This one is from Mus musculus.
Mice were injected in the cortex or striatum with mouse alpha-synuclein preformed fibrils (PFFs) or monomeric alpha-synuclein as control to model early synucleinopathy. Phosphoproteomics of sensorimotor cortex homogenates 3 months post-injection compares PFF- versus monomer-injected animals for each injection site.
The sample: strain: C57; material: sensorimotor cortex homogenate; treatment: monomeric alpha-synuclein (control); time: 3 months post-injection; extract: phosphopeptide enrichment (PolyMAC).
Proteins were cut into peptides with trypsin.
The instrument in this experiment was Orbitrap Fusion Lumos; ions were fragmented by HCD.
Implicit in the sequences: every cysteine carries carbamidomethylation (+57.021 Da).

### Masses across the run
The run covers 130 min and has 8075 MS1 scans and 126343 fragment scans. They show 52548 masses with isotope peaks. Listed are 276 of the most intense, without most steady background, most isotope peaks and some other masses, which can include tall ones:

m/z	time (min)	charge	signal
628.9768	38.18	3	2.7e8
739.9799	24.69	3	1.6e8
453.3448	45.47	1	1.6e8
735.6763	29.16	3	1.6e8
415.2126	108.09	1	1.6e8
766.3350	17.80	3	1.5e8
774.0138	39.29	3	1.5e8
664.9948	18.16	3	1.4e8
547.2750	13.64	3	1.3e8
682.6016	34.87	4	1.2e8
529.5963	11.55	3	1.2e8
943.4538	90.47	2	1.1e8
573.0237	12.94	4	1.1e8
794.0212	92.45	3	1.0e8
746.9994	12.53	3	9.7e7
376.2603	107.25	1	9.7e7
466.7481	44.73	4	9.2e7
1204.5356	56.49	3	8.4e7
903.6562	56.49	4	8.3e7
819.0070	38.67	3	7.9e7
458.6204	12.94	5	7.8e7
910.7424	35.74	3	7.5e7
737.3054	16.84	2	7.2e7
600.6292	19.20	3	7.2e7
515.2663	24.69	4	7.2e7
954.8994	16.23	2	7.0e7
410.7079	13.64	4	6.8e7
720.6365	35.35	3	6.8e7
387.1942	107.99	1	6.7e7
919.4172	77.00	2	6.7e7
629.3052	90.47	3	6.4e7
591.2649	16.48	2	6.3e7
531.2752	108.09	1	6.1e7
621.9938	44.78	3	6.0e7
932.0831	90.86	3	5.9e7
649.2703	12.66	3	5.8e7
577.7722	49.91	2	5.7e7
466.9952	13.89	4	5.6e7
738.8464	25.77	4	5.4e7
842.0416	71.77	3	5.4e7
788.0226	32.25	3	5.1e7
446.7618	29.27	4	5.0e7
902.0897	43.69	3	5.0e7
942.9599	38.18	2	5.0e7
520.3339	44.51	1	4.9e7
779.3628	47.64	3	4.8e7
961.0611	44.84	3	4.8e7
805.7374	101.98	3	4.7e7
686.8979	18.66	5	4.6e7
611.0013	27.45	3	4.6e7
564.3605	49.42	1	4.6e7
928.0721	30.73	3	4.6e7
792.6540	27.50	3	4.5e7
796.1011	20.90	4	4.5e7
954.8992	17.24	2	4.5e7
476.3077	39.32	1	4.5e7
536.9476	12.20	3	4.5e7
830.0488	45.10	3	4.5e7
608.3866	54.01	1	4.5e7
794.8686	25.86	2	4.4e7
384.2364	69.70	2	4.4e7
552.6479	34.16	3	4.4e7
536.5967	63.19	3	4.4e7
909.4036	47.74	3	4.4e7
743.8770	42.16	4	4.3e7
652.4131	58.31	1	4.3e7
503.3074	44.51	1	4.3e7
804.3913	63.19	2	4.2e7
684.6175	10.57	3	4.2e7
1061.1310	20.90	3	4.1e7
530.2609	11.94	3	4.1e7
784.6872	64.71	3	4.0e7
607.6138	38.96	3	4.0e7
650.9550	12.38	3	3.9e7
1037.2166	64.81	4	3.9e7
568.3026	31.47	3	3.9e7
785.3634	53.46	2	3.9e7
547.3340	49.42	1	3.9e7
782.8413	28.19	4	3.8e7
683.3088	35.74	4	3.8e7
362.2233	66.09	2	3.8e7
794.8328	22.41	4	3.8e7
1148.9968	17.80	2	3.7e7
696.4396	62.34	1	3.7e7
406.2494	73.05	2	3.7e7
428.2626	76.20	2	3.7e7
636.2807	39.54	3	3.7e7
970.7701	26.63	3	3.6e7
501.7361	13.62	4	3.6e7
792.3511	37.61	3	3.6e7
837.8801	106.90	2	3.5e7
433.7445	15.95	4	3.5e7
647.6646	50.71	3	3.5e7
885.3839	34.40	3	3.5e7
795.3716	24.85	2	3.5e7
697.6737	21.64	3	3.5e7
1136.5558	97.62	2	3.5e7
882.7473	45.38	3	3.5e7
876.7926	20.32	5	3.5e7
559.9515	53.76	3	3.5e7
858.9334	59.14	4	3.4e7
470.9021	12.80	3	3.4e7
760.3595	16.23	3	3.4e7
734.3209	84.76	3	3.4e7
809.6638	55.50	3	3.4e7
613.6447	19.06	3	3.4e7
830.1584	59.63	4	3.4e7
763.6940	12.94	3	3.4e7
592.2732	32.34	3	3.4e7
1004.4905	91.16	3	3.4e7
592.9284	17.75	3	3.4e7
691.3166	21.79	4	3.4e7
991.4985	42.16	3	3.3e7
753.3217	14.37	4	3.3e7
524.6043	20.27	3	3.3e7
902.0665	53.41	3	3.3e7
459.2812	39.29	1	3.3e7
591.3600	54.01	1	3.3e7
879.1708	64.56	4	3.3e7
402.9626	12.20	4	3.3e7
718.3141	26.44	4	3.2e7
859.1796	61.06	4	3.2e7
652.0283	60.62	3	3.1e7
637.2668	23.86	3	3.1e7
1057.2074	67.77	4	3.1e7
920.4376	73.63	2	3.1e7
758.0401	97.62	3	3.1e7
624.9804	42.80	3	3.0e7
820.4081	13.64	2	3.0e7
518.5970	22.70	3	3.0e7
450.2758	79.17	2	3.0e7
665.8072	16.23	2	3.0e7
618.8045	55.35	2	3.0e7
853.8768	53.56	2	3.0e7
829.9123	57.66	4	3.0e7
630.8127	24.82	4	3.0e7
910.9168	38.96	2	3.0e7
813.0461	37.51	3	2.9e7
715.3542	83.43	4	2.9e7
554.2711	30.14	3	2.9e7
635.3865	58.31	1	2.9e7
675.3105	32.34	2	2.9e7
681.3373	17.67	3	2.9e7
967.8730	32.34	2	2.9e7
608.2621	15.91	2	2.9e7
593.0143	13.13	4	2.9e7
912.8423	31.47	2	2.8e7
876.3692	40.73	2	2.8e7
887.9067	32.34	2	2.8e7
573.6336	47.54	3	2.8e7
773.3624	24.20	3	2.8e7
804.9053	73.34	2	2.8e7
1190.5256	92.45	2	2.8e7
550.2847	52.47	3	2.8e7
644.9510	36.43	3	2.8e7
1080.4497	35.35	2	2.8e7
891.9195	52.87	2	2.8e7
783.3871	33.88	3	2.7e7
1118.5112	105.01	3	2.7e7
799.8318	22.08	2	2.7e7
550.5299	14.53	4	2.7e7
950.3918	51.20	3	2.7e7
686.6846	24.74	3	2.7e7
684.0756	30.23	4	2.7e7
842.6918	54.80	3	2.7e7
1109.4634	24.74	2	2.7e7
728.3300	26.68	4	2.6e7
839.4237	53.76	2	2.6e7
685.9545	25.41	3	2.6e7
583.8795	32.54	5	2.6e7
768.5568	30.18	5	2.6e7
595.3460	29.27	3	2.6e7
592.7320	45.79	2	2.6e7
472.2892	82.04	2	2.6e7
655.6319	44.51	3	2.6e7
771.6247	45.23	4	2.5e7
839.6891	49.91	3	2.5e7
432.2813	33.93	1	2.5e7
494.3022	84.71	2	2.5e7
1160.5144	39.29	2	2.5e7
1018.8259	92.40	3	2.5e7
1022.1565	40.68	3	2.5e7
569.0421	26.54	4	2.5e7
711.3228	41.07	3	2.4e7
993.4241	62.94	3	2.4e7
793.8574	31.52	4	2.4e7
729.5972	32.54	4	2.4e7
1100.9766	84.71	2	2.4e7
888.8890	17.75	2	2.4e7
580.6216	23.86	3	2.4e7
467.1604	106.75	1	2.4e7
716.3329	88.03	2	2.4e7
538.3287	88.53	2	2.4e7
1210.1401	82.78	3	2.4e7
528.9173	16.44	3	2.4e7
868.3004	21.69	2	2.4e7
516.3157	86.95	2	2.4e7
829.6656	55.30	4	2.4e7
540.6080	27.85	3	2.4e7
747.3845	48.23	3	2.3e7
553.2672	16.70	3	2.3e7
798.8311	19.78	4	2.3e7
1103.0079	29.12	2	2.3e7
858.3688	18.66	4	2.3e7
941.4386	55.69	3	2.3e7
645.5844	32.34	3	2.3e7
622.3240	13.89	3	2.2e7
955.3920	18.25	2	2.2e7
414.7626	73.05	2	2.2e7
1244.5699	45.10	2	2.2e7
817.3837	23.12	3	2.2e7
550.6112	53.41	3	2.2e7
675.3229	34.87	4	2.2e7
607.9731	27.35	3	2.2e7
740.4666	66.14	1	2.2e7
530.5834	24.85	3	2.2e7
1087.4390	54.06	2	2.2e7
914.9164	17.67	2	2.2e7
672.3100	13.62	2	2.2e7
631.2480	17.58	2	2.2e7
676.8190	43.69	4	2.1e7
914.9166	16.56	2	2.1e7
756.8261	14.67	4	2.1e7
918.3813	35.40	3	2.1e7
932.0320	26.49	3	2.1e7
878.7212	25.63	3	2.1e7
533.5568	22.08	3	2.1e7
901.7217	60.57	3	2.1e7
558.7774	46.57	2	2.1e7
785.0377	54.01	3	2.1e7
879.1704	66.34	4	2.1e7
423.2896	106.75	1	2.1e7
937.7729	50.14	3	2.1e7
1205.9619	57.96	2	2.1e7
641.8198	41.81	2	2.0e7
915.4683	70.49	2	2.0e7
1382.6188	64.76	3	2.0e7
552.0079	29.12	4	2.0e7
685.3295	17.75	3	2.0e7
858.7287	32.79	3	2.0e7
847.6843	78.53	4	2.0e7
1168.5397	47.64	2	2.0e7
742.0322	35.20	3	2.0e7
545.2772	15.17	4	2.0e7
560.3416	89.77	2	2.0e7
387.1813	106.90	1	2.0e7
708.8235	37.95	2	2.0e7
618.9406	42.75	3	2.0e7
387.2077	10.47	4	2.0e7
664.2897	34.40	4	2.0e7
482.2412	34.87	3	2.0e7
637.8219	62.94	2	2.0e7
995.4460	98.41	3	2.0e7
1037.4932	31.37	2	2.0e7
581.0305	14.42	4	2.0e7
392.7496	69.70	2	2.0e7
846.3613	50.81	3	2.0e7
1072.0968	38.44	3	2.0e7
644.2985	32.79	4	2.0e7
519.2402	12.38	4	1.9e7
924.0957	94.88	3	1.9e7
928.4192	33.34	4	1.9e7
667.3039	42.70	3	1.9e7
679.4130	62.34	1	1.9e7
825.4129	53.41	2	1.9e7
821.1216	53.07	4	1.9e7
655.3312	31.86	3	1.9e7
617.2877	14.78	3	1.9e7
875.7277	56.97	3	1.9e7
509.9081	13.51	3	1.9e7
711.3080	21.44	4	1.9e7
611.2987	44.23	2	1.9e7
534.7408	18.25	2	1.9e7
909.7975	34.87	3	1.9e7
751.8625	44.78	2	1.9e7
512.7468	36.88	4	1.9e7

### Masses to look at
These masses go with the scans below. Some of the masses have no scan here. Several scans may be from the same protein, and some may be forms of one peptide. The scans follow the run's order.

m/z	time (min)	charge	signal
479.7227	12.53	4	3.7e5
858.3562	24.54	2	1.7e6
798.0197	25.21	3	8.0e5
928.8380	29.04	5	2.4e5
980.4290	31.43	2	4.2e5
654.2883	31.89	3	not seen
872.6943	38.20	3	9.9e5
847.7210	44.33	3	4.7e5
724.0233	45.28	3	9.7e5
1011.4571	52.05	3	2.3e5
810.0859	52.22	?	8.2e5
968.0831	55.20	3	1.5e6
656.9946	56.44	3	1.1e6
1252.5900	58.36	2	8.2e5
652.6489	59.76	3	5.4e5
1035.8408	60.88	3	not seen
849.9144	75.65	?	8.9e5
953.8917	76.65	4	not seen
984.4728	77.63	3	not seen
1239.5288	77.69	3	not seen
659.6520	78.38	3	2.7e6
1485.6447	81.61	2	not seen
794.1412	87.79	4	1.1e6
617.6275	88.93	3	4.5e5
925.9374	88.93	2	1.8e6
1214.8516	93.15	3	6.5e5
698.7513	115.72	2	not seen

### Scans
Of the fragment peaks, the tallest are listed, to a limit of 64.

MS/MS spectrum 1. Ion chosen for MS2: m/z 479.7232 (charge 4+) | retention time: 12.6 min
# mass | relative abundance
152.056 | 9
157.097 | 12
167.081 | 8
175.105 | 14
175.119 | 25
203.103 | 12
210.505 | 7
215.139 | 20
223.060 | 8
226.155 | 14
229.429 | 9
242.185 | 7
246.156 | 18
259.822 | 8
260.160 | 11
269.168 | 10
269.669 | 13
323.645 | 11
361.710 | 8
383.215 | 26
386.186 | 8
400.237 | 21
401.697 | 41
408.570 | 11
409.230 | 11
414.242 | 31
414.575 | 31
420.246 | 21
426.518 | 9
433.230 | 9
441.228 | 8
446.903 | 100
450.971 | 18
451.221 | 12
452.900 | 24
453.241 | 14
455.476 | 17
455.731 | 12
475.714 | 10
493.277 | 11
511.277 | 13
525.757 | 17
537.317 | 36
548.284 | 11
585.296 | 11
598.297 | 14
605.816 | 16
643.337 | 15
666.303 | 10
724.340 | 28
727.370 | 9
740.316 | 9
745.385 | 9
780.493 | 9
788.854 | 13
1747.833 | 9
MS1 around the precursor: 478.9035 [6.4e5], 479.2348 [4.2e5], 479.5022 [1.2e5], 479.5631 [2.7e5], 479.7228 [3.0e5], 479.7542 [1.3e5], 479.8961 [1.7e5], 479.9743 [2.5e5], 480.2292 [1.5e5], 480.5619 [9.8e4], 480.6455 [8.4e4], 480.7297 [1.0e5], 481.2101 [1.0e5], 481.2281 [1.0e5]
Annotation: y1 175.119, b2 242.185, y2 246.156, y3 383.215, b4-NH3 441.228, y8-H3PO4²⁺ 451.221, y4 511.277, y5 598.297, y13-H3PO4²⁺ 724.340, y6-H2O 727.370, y6 745.385, y14-H3PO4²⁺ 788.854
Putative IDs: {"KLESSESRSS[Phospho]FSQHAR": "unlikely", "KLESSESRS[Phospho]SFSQHAR": "unlikely", "KLESS[Phospho]ESRSSFSQHAR": "unlikely", "KLESSES[Phospho]RSSFSQHAR": "unlikely"}

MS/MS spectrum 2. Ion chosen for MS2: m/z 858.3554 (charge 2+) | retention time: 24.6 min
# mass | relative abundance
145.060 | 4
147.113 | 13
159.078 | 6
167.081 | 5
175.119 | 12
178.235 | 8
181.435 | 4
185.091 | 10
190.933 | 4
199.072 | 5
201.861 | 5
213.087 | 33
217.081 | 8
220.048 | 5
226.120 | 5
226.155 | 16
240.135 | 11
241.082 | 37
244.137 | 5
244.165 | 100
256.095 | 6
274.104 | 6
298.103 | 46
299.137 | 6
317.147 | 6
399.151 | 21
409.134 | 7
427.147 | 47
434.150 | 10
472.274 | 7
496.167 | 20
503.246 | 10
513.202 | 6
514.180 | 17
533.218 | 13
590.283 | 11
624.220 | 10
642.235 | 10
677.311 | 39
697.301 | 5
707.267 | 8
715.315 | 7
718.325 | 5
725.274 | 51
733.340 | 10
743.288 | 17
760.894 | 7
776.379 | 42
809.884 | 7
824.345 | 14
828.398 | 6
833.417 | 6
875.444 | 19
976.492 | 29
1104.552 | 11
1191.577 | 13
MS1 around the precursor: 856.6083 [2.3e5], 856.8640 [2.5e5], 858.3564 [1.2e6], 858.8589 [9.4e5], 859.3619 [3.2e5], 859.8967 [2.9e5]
Annotation: internal SG 145.060, y1 147.113, internal DP-CO 185.091, internal ES-H2O 199.072, internal DP 213.087, internal ES 217.081, y2-H2O 226.155, b2-H3PO4 241.082, y2 244.165, internal GES-H2O 256.095, internal GES 274.104, b3-H3PO4 298.103, internal SQT-H2O 299.137, internal SQT 317.147, b4-H3PO4 427.147, y5 503.246, b5-H3PO4 514.180, y6 590.283, b6-H3PO4 642.235, y7 677.311, b7-H3PO4 743.288, y8 776.379, y9 875.444, y10 976.492, y11 1104.552, y12 1191.577
Putative IDs: {"[Acetyl]-S[Phospho]EGESQTVVSSGSDPK": "confident"}

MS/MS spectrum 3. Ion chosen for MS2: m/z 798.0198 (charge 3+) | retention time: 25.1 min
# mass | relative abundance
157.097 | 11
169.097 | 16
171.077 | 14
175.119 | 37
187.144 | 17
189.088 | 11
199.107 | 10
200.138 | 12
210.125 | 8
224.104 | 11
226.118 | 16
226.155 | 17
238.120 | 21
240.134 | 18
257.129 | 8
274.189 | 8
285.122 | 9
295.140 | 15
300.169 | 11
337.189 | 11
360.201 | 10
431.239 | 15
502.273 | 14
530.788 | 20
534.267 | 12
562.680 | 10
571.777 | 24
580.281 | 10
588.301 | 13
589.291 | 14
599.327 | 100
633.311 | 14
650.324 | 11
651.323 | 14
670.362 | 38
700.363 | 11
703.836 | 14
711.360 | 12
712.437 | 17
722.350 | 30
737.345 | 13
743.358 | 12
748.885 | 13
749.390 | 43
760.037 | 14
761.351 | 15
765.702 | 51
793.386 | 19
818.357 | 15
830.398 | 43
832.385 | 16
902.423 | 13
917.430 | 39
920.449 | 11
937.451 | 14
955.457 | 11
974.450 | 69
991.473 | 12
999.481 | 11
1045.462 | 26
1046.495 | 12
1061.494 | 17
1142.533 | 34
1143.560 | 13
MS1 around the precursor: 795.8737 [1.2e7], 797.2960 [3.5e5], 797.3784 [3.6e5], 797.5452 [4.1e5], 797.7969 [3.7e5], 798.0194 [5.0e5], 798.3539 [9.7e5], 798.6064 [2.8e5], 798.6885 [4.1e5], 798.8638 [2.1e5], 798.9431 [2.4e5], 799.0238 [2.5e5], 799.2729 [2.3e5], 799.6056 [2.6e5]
Annotation: internal PA 169.097, b2-H2O 171.077, y1 175.119, b2 189.088, internal GPA 226.118, internal PAA 240.134, y7²⁺ 300.169, internal PPAA 337.189, y4 360.201, y5 431.239, y6 502.273, y13²⁺ 571.777, b7-H3PO4 580.281, y7 599.327, y8 670.362, b9-H3PO4 722.350, b10-H3PO4 793.386, y9 830.398, y10 917.430, b12-H3PO4 937.451, y11 974.450, y13 1142.533
Putative IDs: {"STAGS[Phospho]PPAAAGSGTGPAGSCAPAAGAGR": "probable"}

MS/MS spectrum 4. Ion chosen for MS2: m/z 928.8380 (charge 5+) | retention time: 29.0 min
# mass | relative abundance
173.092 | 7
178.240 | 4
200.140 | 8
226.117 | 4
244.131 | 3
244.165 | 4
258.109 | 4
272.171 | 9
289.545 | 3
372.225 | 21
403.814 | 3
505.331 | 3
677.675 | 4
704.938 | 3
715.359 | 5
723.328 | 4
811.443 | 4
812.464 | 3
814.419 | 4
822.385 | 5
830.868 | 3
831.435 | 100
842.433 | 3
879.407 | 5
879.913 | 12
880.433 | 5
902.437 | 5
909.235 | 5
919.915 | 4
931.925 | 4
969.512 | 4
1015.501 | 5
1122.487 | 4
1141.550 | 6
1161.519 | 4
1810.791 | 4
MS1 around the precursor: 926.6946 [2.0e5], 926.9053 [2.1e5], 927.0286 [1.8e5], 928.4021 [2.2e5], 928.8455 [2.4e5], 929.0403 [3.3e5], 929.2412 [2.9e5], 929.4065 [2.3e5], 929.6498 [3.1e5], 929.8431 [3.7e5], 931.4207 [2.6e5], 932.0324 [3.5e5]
Annotation: b6 715.359, y14²⁺ 831.435, y15-NH3²⁺ 880.433, y27³⁺ 1122.487, b19-H2O²⁺ 1141.550, y19-NH3²⁺ 1161.519
Putative IDs: {"ILEMDIELTTNCFYDSLKIY[Phospho]DGFDIHSRLIGTYCGTQR with an M+2 precursor": "unlikely", "ILEMDIELTTNCFY[Phospho]DSLKIYDGFDIHSRLIGTYCGTQR with an M+2 precursor": "unlikely", "ILEMDIELTTNCFYDS[Phospho]LKIYDGFDIHSRLIGTYCGTQR with an M+2 precursor": "unlikely", "ILEMDIELT[Phospho]TNCFYDSLKIYDGFDIHSRLIGTYCGTQR with an M+2 precursor": "unlikely"}

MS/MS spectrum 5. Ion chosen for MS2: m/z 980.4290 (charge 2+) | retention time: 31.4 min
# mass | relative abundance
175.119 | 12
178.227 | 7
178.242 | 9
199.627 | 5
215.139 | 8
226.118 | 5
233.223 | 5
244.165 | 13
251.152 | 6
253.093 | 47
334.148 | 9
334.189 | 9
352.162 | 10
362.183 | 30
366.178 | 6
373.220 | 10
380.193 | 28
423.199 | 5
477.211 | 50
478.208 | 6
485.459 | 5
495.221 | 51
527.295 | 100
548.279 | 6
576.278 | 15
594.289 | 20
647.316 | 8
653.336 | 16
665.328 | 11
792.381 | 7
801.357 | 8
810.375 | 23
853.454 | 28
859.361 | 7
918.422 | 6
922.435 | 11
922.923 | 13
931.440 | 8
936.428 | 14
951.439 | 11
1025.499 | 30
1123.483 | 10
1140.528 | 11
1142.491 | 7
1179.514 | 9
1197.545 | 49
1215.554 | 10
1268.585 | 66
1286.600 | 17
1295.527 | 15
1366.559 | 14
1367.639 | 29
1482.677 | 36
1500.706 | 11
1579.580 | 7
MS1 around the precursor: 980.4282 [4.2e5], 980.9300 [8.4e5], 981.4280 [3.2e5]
Annotation: y1 175.119, a2 215.139, internal IH 251.152, internal HD 253.093, internal HDV 352.162, b3-H2O 362.183, internal IHD 366.178, y3 373.220, b3 380.193, internal HDVA 423.199, b4-H2O 477.211, b4 495.221, y5 527.295, b5-H2O 576.278, b5 594.289, b6-H2O 647.316, y7-H3PO4 653.336, b6 665.328, y17-H3PO4²⁺ 810.375, y9-H3PO4 853.454, y17²⁺ 859.361, precursor-H3PO4²⁺ 931.440, y9 951.439, y11-H3PO4 1025.499, y11 1123.483, y12-H3PO4 1140.528, y13-H3PO4 1197.545, y14-H3PO4 1268.585, y13 1295.527, y14 1366.559, y16-H3PO4 1482.677
Putative IDs: {"EIHDVAGDGDSLGS[Phospho]PGPTR": "confident"}

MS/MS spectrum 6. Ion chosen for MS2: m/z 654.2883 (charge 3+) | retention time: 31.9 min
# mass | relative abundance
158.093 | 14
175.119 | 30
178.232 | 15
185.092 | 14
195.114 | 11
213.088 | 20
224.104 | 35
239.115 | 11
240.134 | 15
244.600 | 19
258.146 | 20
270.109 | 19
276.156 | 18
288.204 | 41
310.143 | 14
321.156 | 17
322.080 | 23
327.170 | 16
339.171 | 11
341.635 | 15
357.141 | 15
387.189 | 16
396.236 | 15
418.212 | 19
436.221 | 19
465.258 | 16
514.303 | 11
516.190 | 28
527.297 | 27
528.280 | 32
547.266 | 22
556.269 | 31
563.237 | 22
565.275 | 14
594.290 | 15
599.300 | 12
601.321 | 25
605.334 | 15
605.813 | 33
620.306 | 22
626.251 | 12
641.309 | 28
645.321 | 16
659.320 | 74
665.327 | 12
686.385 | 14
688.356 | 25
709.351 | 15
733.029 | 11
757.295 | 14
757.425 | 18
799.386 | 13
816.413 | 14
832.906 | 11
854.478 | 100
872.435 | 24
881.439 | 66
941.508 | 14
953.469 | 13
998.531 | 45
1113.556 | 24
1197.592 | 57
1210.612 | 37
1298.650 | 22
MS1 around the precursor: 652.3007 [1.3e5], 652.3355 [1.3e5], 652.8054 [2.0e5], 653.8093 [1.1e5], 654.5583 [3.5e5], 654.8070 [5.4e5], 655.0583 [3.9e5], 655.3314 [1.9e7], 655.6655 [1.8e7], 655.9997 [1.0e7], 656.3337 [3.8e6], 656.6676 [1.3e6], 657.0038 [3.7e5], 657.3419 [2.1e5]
Annotation: y1-NH3 158.093, y1 175.119, y7-H3PO4²⁺ 327.170, y5 527.297, b5 594.290, b6 665.327
Putative IDs: {"EIHDVAGDGDSLGS[Phospho]PGPTR with an M+1 precursor": "unlikely", "EIHDVAGDGDS[Phospho]LGSPGPTR with an M+1 precursor": "unlikely"}

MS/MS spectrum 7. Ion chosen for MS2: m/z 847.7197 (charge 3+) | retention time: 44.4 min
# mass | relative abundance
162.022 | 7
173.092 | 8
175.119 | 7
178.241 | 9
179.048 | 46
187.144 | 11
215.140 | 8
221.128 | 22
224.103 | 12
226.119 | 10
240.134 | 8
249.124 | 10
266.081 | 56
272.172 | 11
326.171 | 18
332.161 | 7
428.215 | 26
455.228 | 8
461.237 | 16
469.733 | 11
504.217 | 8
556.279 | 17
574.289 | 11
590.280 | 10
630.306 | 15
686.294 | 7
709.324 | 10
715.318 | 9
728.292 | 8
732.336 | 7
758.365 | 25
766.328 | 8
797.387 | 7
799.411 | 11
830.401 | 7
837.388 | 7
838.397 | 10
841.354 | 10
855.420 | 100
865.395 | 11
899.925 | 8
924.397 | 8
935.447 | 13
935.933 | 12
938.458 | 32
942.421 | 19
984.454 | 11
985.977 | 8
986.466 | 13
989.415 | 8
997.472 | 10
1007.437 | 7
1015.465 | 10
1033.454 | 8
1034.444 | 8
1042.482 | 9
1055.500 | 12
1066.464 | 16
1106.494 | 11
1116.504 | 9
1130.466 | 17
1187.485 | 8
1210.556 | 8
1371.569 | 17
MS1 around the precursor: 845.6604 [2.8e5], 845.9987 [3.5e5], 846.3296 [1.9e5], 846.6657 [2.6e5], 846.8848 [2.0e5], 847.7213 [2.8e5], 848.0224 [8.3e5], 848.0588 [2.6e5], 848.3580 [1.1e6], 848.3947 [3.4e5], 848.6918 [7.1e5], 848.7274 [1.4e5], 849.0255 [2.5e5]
Annotation: b3 326.171, y8²⁺ 428.215, b4-H2O 455.228, y4 461.237, y9-H3PO4²⁺ 469.733, b5-H2O 556.279, b5 574.289, y5 590.280, y7 758.365, y8-NH3 838.397, y8 855.420, y17-H3PO4²⁺ 899.925, y18-H3PO4²⁺ 935.447, y9-H3PO4 938.458, y19-H3PO4²⁺ 985.977, b10 1033.454
Putative IDs: {"[Gln->pyro-Glu]-QLTFTAEDSGKESKT[Phospho]PPAEGQEK": "probable", "[Gln->pyro-Glu]-QLTFTAEDSGKES[Phospho]KTPPAEGQEK": "unlikely"}

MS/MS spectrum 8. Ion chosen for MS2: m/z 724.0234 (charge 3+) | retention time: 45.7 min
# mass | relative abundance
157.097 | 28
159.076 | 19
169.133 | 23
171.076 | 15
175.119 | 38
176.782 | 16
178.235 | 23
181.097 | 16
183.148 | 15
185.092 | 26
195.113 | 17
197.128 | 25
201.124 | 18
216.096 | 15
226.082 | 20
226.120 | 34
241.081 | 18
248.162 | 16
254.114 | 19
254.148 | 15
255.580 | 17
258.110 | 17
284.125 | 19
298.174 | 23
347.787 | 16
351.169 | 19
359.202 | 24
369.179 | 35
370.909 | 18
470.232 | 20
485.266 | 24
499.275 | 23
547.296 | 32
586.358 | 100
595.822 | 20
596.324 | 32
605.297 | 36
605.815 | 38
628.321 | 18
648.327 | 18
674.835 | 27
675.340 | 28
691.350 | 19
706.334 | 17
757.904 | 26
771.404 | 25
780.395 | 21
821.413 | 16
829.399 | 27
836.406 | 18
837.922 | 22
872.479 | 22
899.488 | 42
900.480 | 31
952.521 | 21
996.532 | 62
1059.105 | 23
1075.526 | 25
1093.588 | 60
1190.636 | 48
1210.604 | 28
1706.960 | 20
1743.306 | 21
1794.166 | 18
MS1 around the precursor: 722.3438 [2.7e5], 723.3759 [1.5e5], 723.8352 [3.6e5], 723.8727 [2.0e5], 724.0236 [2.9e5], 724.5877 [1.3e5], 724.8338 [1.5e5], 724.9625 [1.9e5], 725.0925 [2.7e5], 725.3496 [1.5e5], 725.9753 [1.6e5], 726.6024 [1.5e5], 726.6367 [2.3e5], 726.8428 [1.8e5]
Annotation: b3 216.096, y2 248.162, y10²⁺ 547.296, y5 586.358, y11²⁺ 595.822, y11²⁺ isotope 596.324, b9-H3PO4 780.395, y8 899.488, y9 996.532, b12-H3PO4 1075.526, y10 1093.588, y11 1190.636
Putative IDs: {"GASPVT[Phospho]PSTTPPPPTDPQLTK with an M+1 precursor": "possible", "GASPVTPS[Phospho]TTPPPPTDPQLTK with an M+1 precursor": "unlikely", "GASPVTPSTT[Phospho]PPPPTDPQLTK with an M+1 precursor": "unlikely"}

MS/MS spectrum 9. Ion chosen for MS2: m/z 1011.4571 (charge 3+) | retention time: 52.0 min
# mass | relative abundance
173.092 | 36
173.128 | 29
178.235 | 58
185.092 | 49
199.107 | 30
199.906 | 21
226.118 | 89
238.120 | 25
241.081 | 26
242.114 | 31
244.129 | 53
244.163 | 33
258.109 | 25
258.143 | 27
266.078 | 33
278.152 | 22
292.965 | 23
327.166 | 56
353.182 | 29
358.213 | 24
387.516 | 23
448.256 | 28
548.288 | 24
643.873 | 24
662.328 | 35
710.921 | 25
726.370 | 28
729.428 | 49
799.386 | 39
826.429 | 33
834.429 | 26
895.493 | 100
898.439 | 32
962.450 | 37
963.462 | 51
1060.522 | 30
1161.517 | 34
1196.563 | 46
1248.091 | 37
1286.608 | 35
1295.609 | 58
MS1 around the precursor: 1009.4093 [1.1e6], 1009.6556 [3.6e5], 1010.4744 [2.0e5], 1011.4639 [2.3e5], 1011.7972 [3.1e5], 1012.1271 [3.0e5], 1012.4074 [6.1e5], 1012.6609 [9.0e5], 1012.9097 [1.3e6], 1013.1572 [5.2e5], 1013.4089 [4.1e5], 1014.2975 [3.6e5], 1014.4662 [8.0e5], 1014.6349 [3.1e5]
Annotation: b3-H2O 226.118, b3 244.129, y2-NH3 258.143, b4-H2O 327.166, y4 548.288, y5 662.328, y6 799.386, y20-H3PO4²⁺ 1196.563, y22-H3PO4²⁺ 1295.609
Putative IDs: {"AATTPTATYNSDRDNS[Phospho]FLQVHNCIQK": "possible", "AATTPTATYNS[Phospho]DRDNSFLQVHNCIQK": "unlikely", "AATTPTAT[Phospho]YNSDRDNSFLQVHNCIQK": "unlikely"}

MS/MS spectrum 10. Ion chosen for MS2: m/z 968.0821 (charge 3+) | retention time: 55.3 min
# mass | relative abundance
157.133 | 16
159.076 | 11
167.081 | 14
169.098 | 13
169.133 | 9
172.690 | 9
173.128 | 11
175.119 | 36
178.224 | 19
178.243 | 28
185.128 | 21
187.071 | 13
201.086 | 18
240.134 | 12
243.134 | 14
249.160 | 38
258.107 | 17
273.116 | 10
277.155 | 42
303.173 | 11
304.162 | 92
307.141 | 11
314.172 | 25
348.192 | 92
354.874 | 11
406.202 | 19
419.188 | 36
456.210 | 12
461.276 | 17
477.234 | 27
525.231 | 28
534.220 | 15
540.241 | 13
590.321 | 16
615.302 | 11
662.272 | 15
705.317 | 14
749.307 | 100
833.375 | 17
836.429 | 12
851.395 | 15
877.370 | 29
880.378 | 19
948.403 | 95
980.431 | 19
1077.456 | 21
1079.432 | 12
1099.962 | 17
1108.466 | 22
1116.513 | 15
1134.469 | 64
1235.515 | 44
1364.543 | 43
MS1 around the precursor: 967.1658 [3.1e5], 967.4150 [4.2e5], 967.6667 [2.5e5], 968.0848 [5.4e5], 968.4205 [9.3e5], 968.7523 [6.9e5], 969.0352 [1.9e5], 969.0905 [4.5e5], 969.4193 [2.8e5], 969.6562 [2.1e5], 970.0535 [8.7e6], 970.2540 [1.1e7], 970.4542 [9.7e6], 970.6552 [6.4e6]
Annotation: a2 157.133, internal TG 159.076, y1 175.119, b2 185.128, internal GE 187.071, internal EA 201.086, internal LE 243.134, internal LY-CO 249.160, internal QE 258.107, internal LY 277.155, y2 304.162, b3 348.192, y3 419.188, internal PTQE 456.210, b4 461.276, y4 534.220, b5 590.321, y5 662.272, y6 749.307, y7 877.370, y16-H3PO4²⁺ 880.378, y8 948.403, y9 1077.456, y10 1134.469, y11 1235.515, y12 1364.543
Putative IDs: {"ALYLEPSDGVS[Phospho]PTQETGEAQSQDDER": "probable", "ALYLEPSDGVSPT[Phospho]QETGEAQSQDDER": "unlikely"}

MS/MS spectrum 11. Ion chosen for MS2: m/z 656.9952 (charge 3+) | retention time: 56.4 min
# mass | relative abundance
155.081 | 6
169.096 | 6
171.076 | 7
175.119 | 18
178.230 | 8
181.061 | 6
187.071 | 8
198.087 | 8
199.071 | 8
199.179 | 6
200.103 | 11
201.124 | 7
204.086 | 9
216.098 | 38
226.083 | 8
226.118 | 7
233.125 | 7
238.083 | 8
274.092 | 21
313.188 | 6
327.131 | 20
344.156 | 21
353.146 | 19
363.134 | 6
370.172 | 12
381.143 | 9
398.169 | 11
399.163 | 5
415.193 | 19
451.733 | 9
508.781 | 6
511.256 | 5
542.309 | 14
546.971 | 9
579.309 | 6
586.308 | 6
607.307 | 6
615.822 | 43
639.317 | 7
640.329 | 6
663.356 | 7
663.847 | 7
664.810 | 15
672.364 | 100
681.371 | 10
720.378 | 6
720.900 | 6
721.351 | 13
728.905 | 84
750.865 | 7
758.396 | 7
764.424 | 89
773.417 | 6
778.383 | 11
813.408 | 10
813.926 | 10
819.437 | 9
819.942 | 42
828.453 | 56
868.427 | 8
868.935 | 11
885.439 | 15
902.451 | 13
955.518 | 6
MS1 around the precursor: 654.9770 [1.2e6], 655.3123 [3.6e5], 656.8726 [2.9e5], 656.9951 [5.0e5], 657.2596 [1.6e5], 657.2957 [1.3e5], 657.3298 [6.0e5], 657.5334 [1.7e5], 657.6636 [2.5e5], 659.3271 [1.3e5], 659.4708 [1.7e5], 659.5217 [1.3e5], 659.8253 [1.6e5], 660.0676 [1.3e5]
Annotation: y1 175.119, b2-H2O 198.087, b2-NH3 199.071, internal QA 200.103, internal LS 201.124, b2 216.098, internal QAI 313.188, b3-NH3 327.131, b3 344.156, b4-NH3 398.169, b4 415.193, y7-H3PO4²⁺ 451.733, b5-NH3 511.256, y10-H3PO4²⁺ 615.822, y10²⁺ 664.810, y11-H3PO4²⁺ 672.364, y11²⁺ 721.351, y12-H3PO4²⁺ 728.905, y13-H3PO4²⁺ 764.424, y13²⁺ 813.408, y14-H3PO4²⁺ 828.453, y14-H2O²⁺ 868.427, y14-H2O²⁺ isotope 868.935, y7-H3PO4 902.451
Putative IDs: {"TNQAILSQLYQS[Phospho]PNRR": "confident"}

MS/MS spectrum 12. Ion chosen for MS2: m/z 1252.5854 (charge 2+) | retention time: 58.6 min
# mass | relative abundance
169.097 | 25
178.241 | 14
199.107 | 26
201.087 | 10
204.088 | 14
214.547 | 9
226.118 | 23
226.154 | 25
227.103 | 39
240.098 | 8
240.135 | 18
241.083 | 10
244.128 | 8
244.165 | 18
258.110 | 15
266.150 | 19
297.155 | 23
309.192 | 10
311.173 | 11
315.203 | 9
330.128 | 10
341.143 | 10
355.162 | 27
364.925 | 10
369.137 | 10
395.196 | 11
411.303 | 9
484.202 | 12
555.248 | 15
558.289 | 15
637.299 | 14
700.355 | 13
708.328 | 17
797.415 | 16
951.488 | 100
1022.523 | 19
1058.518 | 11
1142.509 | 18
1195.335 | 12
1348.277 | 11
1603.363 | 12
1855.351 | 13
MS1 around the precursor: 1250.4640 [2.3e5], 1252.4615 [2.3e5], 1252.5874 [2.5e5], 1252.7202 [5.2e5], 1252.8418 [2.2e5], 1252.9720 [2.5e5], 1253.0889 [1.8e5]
Annotation: -
Putative IDs: unassigned

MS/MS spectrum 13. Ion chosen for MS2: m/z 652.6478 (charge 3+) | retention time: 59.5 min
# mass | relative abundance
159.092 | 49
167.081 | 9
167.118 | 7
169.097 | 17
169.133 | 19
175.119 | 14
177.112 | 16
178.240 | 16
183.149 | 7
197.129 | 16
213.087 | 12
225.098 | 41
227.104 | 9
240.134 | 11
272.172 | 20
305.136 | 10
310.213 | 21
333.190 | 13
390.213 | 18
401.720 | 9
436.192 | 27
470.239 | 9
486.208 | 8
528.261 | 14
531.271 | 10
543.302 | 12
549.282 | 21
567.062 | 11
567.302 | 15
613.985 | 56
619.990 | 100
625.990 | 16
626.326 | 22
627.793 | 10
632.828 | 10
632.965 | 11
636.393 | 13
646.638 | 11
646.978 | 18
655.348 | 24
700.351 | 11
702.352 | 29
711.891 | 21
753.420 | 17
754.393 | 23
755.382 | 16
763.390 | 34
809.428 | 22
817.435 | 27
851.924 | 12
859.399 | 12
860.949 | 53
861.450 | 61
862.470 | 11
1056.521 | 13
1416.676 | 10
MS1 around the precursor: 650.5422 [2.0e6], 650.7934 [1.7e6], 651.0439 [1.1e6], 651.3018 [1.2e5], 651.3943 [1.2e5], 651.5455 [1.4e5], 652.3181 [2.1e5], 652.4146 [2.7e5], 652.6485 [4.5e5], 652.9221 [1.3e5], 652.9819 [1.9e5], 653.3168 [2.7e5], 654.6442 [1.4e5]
Annotation: Imm-W 159.092, internal AP 169.097, b2 225.098, y2 333.190, y3 390.213, b7-H3PO4²⁺ 401.720, b4-H3PO4 436.192, b5-H3PO4 549.282, precursor-H3PO4³⁺ 619.990, b10²⁺ 627.793, precursor-H2O³⁺ 646.638, precursor-NH3³⁺ 646.978, y12²⁺ 655.348, y7 702.352, y13²⁺ 711.891, y8-H2O 755.382, b15-H3PO4²⁺ 763.390, y15-H3PO4²⁺ 817.435, y16-H3PO4²⁺ 860.949, y16-H3PO4²⁺ isotope 861.450, y10 1056.521
Putative IDs: {"HSQT[Phospho]LPRPWAPGGTGWK": "confident"}

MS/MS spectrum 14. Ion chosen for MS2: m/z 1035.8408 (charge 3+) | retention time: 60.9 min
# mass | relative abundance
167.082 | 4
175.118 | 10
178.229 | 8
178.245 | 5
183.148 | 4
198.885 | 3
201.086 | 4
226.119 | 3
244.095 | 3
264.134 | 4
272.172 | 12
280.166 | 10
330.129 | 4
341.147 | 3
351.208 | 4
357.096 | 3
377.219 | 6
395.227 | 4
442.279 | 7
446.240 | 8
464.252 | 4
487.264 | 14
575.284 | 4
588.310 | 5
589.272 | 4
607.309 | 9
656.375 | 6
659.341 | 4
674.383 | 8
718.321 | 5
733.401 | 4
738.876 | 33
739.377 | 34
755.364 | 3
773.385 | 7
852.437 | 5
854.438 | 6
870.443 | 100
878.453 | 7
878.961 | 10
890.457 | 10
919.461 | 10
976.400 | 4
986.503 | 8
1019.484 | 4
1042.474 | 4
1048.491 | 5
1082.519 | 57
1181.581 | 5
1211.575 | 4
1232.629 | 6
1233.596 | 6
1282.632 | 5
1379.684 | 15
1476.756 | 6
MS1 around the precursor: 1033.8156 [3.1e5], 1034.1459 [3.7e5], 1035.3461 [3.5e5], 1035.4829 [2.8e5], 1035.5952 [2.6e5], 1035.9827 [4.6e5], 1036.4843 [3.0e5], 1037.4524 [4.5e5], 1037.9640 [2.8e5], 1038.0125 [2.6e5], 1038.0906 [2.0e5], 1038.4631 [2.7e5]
Annotation: y1 175.118, internal PQ 226.119, internal PPTV 395.227, y5 487.264, y6 588.310, internal PPTVPD 607.309, y7 659.341, y16²⁺ 738.876, y16²⁺ isotope 739.377, y9 773.385, y10-H2O 852.437, y10 870.443, y19-H3PO4²⁺ 878.453, y19-H3PO4²⁺ isotope 878.961, y21-H3PO4²⁺ 986.503, y12 1082.519, y13 1181.581, y14 1282.632, y15 1379.684, y16 1476.756
Putative IDs: {"TTPQTPGPQKESPLS[Phospho]PPTVPDPGGATPGSAR": "possible", "TTPQTPGPQKES[Phospho]PLSPPTVPDPGGATPGSAR": "unlikely", "TTPQT[Phospho]PGPQKESPLSPPTVPDPGGATPGSAR": "unlikely", "TT[Phospho]PQTPGPQKESPLSPPTVPDPGGATPGSAR": "unlikely"}

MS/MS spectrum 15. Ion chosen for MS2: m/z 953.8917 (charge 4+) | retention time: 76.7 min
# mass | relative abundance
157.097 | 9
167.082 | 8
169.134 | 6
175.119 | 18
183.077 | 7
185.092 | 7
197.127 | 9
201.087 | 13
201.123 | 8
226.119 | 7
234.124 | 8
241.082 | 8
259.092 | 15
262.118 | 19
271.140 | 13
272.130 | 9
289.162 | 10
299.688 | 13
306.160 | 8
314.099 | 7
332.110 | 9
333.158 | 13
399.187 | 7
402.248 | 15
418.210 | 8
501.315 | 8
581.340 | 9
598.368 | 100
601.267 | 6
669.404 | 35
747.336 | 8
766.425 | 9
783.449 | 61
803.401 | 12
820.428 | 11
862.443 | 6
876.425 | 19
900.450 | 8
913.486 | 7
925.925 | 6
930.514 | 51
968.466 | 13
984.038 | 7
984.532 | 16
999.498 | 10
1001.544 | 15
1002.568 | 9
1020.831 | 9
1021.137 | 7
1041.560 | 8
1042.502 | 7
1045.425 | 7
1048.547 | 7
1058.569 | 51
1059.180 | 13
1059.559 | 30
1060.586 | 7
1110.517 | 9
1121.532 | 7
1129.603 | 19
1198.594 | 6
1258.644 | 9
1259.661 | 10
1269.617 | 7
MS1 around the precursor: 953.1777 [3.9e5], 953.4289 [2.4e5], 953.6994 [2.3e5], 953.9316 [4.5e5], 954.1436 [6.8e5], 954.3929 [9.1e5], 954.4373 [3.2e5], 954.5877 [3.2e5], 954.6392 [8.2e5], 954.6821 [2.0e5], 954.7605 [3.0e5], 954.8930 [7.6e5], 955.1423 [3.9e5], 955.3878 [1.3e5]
Annotation: b2 157.097, internal PV-CO 169.134, y1 175.119, internal AE-H2O 183.077, internal PV 197.127, internal AE 201.087, internal NF-CO 234.124, internal EE-H2O 241.082, internal EE 259.092, internal NF 262.118, b3 271.140, y2-NH3 272.130, y2 289.162, y5²⁺ 299.688, internal NFA 333.158, y3 402.248, b4 418.210, y4 501.315, y5-NH3 581.340, y5 598.368, b6-NH3 601.267, y6 669.404, b7 747.336, y7-NH3 766.425, y7 783.449, y8-NH3 913.486, y8 930.514, y9-NH3 984.532, y9 1001.544, y10-NH3 1041.560, y10 1058.569, y11 1129.603, y12 1258.644
Putative IDs: {"GVNFAEEPM[Oxidation]RS[Phospho]DS[Phospho]ENGEEEEAAEAGAFNAPVINR": "probable"}

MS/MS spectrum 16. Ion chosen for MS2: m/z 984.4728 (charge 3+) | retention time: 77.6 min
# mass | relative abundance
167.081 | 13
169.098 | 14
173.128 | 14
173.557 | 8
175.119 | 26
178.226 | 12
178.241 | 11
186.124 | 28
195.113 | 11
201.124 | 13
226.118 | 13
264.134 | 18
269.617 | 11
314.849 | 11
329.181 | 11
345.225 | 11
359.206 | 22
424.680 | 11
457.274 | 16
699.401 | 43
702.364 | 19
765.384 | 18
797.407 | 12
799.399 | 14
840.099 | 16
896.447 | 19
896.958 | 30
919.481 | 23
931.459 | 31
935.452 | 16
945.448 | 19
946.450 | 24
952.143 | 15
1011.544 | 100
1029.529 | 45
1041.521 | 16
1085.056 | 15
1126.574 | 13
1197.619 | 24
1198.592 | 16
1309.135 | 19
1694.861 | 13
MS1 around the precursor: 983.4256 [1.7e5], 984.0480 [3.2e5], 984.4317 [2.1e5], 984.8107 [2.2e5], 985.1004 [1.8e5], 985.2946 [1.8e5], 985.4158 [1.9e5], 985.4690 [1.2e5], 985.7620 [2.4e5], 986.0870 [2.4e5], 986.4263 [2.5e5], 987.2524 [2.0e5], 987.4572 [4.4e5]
Annotation: internal AP 169.098, a2 173.128, y1 175.119, internal GK 186.124, internal PP 195.113, b2 201.124, b4 329.181, y3 359.206, b5 457.274, b7 699.401, y15-H3PO4²⁺ 799.399, y17-H3PO4²⁺ 896.447, y17²⁺ 945.448, y9 1011.544, y10 1126.574, y11 1197.619, y16-H3PO4 1694.861
Putative IDs: {"SLAGKLEPVS[Phospho]PPS[Phospho]PPHADPELELAPSR": "probable"}

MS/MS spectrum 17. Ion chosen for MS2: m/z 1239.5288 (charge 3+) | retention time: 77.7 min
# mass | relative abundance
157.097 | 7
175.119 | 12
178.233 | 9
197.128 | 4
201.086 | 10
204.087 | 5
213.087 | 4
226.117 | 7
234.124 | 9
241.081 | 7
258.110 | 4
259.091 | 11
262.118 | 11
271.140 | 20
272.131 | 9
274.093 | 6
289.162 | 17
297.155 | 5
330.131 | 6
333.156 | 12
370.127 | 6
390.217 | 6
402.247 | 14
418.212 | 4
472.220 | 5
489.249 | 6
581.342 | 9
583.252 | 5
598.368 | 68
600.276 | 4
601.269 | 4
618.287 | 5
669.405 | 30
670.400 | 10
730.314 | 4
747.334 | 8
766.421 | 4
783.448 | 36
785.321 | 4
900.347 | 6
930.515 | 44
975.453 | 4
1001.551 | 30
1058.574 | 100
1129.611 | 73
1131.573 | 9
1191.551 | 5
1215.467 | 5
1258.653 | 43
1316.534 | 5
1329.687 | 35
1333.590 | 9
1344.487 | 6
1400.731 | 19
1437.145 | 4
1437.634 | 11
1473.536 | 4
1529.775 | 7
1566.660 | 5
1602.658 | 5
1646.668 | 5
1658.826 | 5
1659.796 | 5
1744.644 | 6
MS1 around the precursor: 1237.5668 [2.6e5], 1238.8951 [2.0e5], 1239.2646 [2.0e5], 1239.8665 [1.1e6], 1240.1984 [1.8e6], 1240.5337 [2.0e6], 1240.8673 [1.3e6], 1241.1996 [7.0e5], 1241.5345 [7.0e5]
Against scan 15, the neutral mass is about 95.97 Da lighter. Shared peaks include that scan's y5, y6, y7, y8, y9, y10, y11 and y12.
Annotation: b2 157.097, y1 175.119, internal PV 197.128, internal AE 201.086, internal NF-CO 234.124, internal EE-H2O 241.081, internal EAG 258.110, internal EE 259.091, internal NF 262.118, b3 271.140, y2-NH3 272.131, y2 289.162, internal AEE 330.131, internal NFA 333.156, y3 402.247, b4 418.212, b5-NH3 472.220, b5 489.249, y5-NH3 581.342, y5 598.368, b6-H2O 600.276, b6-NH3 601.269, b6 618.287, y6 669.405, b7-NH3 730.314, b7 747.334, y7-NH3 766.421, y7 783.448, y8 930.515, y9 1001.551, y10 1058.574, y11 1129.611, y12 1258.653, y13 1329.687, b12 1333.590, y14 1400.731, y15 1529.775, y16 1658.826
Putative IDs: {"GVNFAEEPMRSDS[Phospho]ENGEEEEAAEAGAFNAPVINR": "probable", "GVNFAEEPMRS[Phospho]DSENGEEEEAAEAGAFNAPVINR": "unlikely"}

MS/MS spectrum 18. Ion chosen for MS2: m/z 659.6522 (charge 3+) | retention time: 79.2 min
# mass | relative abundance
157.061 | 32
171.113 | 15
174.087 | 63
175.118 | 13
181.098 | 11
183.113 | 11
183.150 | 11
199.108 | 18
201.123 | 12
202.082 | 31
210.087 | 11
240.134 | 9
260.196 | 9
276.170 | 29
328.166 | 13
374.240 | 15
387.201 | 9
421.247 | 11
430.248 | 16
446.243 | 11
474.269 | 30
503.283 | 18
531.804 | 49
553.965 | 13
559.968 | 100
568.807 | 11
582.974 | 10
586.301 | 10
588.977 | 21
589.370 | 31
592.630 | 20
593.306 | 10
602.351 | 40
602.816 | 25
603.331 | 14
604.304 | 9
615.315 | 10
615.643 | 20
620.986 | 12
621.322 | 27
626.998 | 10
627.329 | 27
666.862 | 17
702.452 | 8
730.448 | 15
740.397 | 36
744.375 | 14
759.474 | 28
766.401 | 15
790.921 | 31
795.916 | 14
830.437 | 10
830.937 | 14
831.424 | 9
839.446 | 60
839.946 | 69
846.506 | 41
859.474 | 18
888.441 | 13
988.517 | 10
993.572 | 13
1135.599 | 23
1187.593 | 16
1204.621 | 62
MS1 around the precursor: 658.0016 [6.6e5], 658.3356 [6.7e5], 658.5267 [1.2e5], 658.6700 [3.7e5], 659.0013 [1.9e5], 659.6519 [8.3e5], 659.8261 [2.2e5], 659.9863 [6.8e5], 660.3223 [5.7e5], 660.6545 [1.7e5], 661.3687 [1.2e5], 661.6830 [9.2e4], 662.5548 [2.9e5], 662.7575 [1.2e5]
Annotation: a2 174.087, b2 202.082, y2 260.196, y3 374.240, y7-H2O²⁺ 421.247, y7²⁺ 430.248, internal PTFK 474.269, y4 503.283, y14³⁺ 592.630, y5 602.351, y10-H3PO4²⁺ 602.816, precursor-H3PO4³⁺ 626.998, y11-H3PO4²⁺ 666.862, y6 730.448, y12-H3PO4²⁺ 740.397, b7-H3PO4 744.375, y13-H3PO4²⁺ 790.921, y14-H3PO4²⁺ 839.446, y14-H3PO4²⁺ isotope 839.946, y14²⁺ 888.441, y9 1135.599, y10-H3PO4 1204.621
Putative IDs: {"NSPTFKS[Phospho]FEEKVENLK": "confident"}

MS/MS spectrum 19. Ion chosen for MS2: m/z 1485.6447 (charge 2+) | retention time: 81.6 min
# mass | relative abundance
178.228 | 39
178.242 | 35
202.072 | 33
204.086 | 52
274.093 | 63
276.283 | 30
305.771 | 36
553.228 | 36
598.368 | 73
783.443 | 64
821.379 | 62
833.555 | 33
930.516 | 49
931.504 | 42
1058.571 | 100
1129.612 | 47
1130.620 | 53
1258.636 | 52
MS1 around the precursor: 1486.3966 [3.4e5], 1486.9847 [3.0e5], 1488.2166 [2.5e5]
Annotation: y5 598.368, y7 783.443, y8 930.516, y10 1058.571, y11 1129.612, y11 isotope 1130.620, y12 1258.636
Putative IDs: {"PMRS[Phospho]DSENGEEEEAAEAGAFNAPVINR": "unlikely", "PMRSDS[Phospho]ENGEEEEAAEAGAFNAPVINR": "unlikely"}

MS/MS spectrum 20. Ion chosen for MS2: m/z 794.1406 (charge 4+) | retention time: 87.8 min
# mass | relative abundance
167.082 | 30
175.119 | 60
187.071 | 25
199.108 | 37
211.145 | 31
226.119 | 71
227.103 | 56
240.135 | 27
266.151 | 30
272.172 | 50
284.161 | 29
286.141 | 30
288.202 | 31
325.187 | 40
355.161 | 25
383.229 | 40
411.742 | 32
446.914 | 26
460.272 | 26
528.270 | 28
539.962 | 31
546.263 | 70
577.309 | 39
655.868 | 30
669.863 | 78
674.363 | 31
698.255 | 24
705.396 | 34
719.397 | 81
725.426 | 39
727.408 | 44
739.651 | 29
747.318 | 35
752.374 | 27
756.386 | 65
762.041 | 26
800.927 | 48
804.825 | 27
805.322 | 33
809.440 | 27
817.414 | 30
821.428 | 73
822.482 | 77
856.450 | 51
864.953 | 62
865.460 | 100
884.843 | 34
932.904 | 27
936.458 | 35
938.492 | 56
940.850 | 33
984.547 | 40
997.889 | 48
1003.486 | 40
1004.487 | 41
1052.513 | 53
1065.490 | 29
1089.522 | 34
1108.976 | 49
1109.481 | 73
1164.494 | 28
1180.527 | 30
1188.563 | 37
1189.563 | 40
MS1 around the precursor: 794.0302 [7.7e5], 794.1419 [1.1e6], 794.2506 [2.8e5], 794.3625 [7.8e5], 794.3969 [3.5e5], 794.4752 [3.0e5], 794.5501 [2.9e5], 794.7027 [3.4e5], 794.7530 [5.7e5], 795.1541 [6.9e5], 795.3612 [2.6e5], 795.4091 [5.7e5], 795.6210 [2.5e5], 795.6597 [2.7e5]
Annotation: y1 175.119, b3-H3PO4 240.135, y8²⁺ 411.742, y9²⁺ 460.272, y7 725.426, y8 822.482
Putative IDs: {"LS[Phospho]GINEIPRPFS[Phospho]PPVTSNTSPPPTAPLAR": "unlikely", "LSGINEIPRPFS[Phospho]PPVTSNTS[Phospho]PPPTAPLAR": "unlikely", "LSGINEIPRPFS[Phospho]PPVTS[Phospho]NTSPPPTAPLAR": "unlikely", "LS[Phospho]GINEIPRPFSPPVTSNTS[Phospho]PPPTAPLAR": "unlikely"}

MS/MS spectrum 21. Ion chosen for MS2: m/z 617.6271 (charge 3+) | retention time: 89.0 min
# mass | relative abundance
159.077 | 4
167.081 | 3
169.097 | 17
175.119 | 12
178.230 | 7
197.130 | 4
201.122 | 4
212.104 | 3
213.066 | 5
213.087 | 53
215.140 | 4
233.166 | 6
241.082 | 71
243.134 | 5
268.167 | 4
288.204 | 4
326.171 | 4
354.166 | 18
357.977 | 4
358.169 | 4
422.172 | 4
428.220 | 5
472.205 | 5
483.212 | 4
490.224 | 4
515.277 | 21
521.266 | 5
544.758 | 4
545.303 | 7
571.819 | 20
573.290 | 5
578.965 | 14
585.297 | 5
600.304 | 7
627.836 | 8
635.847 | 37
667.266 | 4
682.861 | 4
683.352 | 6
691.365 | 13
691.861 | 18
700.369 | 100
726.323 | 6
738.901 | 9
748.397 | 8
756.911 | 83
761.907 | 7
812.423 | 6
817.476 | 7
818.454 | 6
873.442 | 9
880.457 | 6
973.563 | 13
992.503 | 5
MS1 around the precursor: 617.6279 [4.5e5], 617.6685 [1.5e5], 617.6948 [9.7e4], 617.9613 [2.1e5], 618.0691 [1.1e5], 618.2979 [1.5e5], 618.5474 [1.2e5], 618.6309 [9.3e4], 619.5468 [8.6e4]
Annotation: y1 175.119, internal EL-CO 215.140, b2-H3PO4 241.082, internal EL 243.134, y2 288.204, b3-H3PO4 354.166, y7-H2O²⁺ 428.220, b4-H3PO4 483.212, y8²⁺ 515.277, y4 545.303, y9²⁺ 571.819, y10²⁺ 635.847, y11-H2O²⁺ 691.365, y11-NH3²⁺ 691.861, y11²⁺ 700.369, y12-NH3²⁺ 748.397, y12²⁺ 756.911, y13-H2O²⁺ 812.423, y7 873.442, b7-H3PO4 880.457
Putative IDs: {"[Acetyl]-S[Phospho]ELEQLRQEAEQLR": "confident"}

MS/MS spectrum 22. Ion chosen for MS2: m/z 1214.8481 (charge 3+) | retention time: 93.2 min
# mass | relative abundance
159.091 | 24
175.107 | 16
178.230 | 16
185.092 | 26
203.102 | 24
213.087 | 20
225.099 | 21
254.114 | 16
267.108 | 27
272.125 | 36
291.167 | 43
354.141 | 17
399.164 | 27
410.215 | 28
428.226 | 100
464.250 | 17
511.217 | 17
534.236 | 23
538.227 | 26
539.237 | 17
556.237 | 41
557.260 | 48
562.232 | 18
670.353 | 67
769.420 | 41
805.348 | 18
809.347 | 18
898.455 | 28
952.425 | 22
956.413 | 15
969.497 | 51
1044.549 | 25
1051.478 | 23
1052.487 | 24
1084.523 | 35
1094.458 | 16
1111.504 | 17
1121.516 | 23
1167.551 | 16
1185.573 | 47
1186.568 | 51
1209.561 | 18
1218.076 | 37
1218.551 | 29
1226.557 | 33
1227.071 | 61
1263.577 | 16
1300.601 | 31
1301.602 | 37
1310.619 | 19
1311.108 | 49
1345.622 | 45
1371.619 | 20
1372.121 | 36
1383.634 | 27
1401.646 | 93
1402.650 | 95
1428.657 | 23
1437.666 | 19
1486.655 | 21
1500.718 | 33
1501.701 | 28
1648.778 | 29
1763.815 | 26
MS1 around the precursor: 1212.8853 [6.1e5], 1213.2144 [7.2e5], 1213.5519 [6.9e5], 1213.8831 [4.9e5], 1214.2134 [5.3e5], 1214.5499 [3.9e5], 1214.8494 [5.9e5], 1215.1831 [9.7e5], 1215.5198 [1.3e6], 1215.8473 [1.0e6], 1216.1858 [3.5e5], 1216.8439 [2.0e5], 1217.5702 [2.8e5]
Annotation: Imm-W 159.091, a2 175.107, b2-H2O 185.092, b2 203.102, internal PD 213.087, internal HS 225.099, internal EH 267.108, b3-H2O 272.125, y3 291.167, internal EHS 354.141, internal PDW 399.164, y4-H2O 410.215, y4 428.226, y5 557.260, internal PDWY 562.232, y6 670.353, y7 769.420, internal PDWYKD 805.348, y8 898.455, y9 969.497, y10 1084.523, y11-H2O 1167.551, y11 1185.573, y11 isotope 1186.568, y21²⁺ 1226.557, y12 1300.601, y23-H2O²⁺ 1301.602, y23²⁺ 1310.619, y13-H2O 1383.634, y13 1401.646, y13 isotope 1402.650, y14 1500.718
Putative IDs: {"TTSTSNPS[Phospho]S[Phospho]PAPDWYKDFVTDTDAEVLEHSGK": "unlikely", "TTS[Phospho]TSNPSS[Phospho]PAPDWYKDFVTDTDAEVLEHSGK": "unlikely", "TTSTS[Phospho]NPSS[Phospho]PAPDWYKDFVTDTDAEVLEHSGK": "unlikely", "TTS[Phospho]TS[Phospho]NPSSPAPDWYKDFVTDTDAEVLEHSGK": "unlikely"}

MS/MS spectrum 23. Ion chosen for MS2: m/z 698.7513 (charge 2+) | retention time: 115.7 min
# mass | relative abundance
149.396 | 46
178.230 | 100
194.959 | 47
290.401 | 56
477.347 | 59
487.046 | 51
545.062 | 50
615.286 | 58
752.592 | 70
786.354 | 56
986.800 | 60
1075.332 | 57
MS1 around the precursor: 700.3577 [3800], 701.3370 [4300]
Annotation: b8 1075.332
Putative IDs: {"HIACHES[Phospho]CM[Oxidation]R": "possible"}

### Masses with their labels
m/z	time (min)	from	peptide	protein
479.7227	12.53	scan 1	KLESSESRSS[Phospho]FSQHAR (site uncertain)	Lmna
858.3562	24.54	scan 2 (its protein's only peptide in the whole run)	[Acetyl]-S[Phospho]EGESQTVVSSGSDPK	Nrbp1 (rests on one peptide)
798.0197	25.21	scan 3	STAGS[Phospho]PPAAAGSGTGPAGSCAPAAGAGR	Glcci1
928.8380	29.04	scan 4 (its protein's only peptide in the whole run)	ILEMDIELTTNCFYDSLKIY[Phospho]DGFDIHSRLIGTYCGTQR with an M+2 precursor (only a guess)	Cubn, if the peptide is right (rests on one peptide)
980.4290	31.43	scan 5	EIHDVAGDGDSLGS[Phospho]PGPTR	Cep170b
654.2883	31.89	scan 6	EIHDVAGDGDSLGS[Phospho]PGPTR with an M+1 precursor (only a guess)	Cep170b, if the peptide is right
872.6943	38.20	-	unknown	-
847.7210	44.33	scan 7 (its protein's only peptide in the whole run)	[Gln->pyro-Glu]-QLTFTAEDSGKESKT[Phospho]PPAEGQEK (site uncertain)	Tsnax (rests on one peptide)
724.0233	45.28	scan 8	GASPVT[Phospho]PSTTPPPPTDPQLTK with an M+1 precursor (uncertain)	Cep170b, if the peptide is right
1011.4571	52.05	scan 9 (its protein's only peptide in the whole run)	AATTPTATYNSDRDNS[Phospho]FLQVHNCIQK (site uncertain)	Cacng2 (rests on one peptide)
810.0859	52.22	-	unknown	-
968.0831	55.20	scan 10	ALYLEPSDGVS[Phospho]PTQETGEAQSQDDER (site uncertain)	Sbf1
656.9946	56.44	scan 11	TNQAILSQLYQS[Phospho]PNRR	Elavl2
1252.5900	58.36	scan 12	unknown	-
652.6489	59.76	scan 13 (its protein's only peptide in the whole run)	HSQT[Phospho]LPRPWAPGGTGWK	Ddn (rests on one peptide)
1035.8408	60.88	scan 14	TTPQTPGPQKESPLS[Phospho]PPTVPDPGGATPGSAR (site uncertain)	Cep170b
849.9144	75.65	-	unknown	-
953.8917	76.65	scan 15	GVNFAEEPM[Oxidation]RS[Phospho]DS[Phospho]ENGEEEEAAEAGAFNAPVINR	Prkar2b
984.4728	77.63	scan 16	SLAGKLEPVS[Phospho]PPS[Phospho]PPHADPELELAPSR	Ncor2
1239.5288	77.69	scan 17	GVNFAEEPMRSDS[Phospho]ENGEEEEAAEAGAFNAPVINR (site uncertain)	Prkar2b
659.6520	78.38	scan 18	NSPTFKS[Phospho]FEEKVENLK	Tpd52
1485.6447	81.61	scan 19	PMRS[Phospho]DSENGEEEEAAEAGAFNAPVINR (only a guess)	Prkar2b, if the peptide is right
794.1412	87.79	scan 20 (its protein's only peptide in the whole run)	LS[Phospho]GINEIPRPFS[Phospho]PPVTSNTSPPPTAPLAR (only a guess)	Fcho2, if the peptide is right (rests on one peptide)
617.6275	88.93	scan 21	[Acetyl]-S[Phospho]ELEQLRQEAEQLR	Gnb2 (or a close relative)
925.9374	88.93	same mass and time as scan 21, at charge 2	[Acetyl]-S[Phospho]ELEQLRQEAEQLR	Gnb2 (or a close relative)
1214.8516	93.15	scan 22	TTSTSNPS[Phospho]S[Phospho]PAPDWYKDFVTDTDAEVLEHSGK (only a guess)	Atrx, if the peptide is right
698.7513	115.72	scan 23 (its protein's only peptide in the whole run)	HIACHES[Phospho]CM[Oxidation]R (uncertain)	Cfap54, if the peptide is right (rests on one peptide)

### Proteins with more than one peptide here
- Scans 5 and 14: 2 peptides of Centrosomal protein of 170 kDa protein B (Cep170b, Q80U49). These scans cover residues 967-997 and 1328-1346 of its 1574 residues. Scans 6 and 8 may belong here too.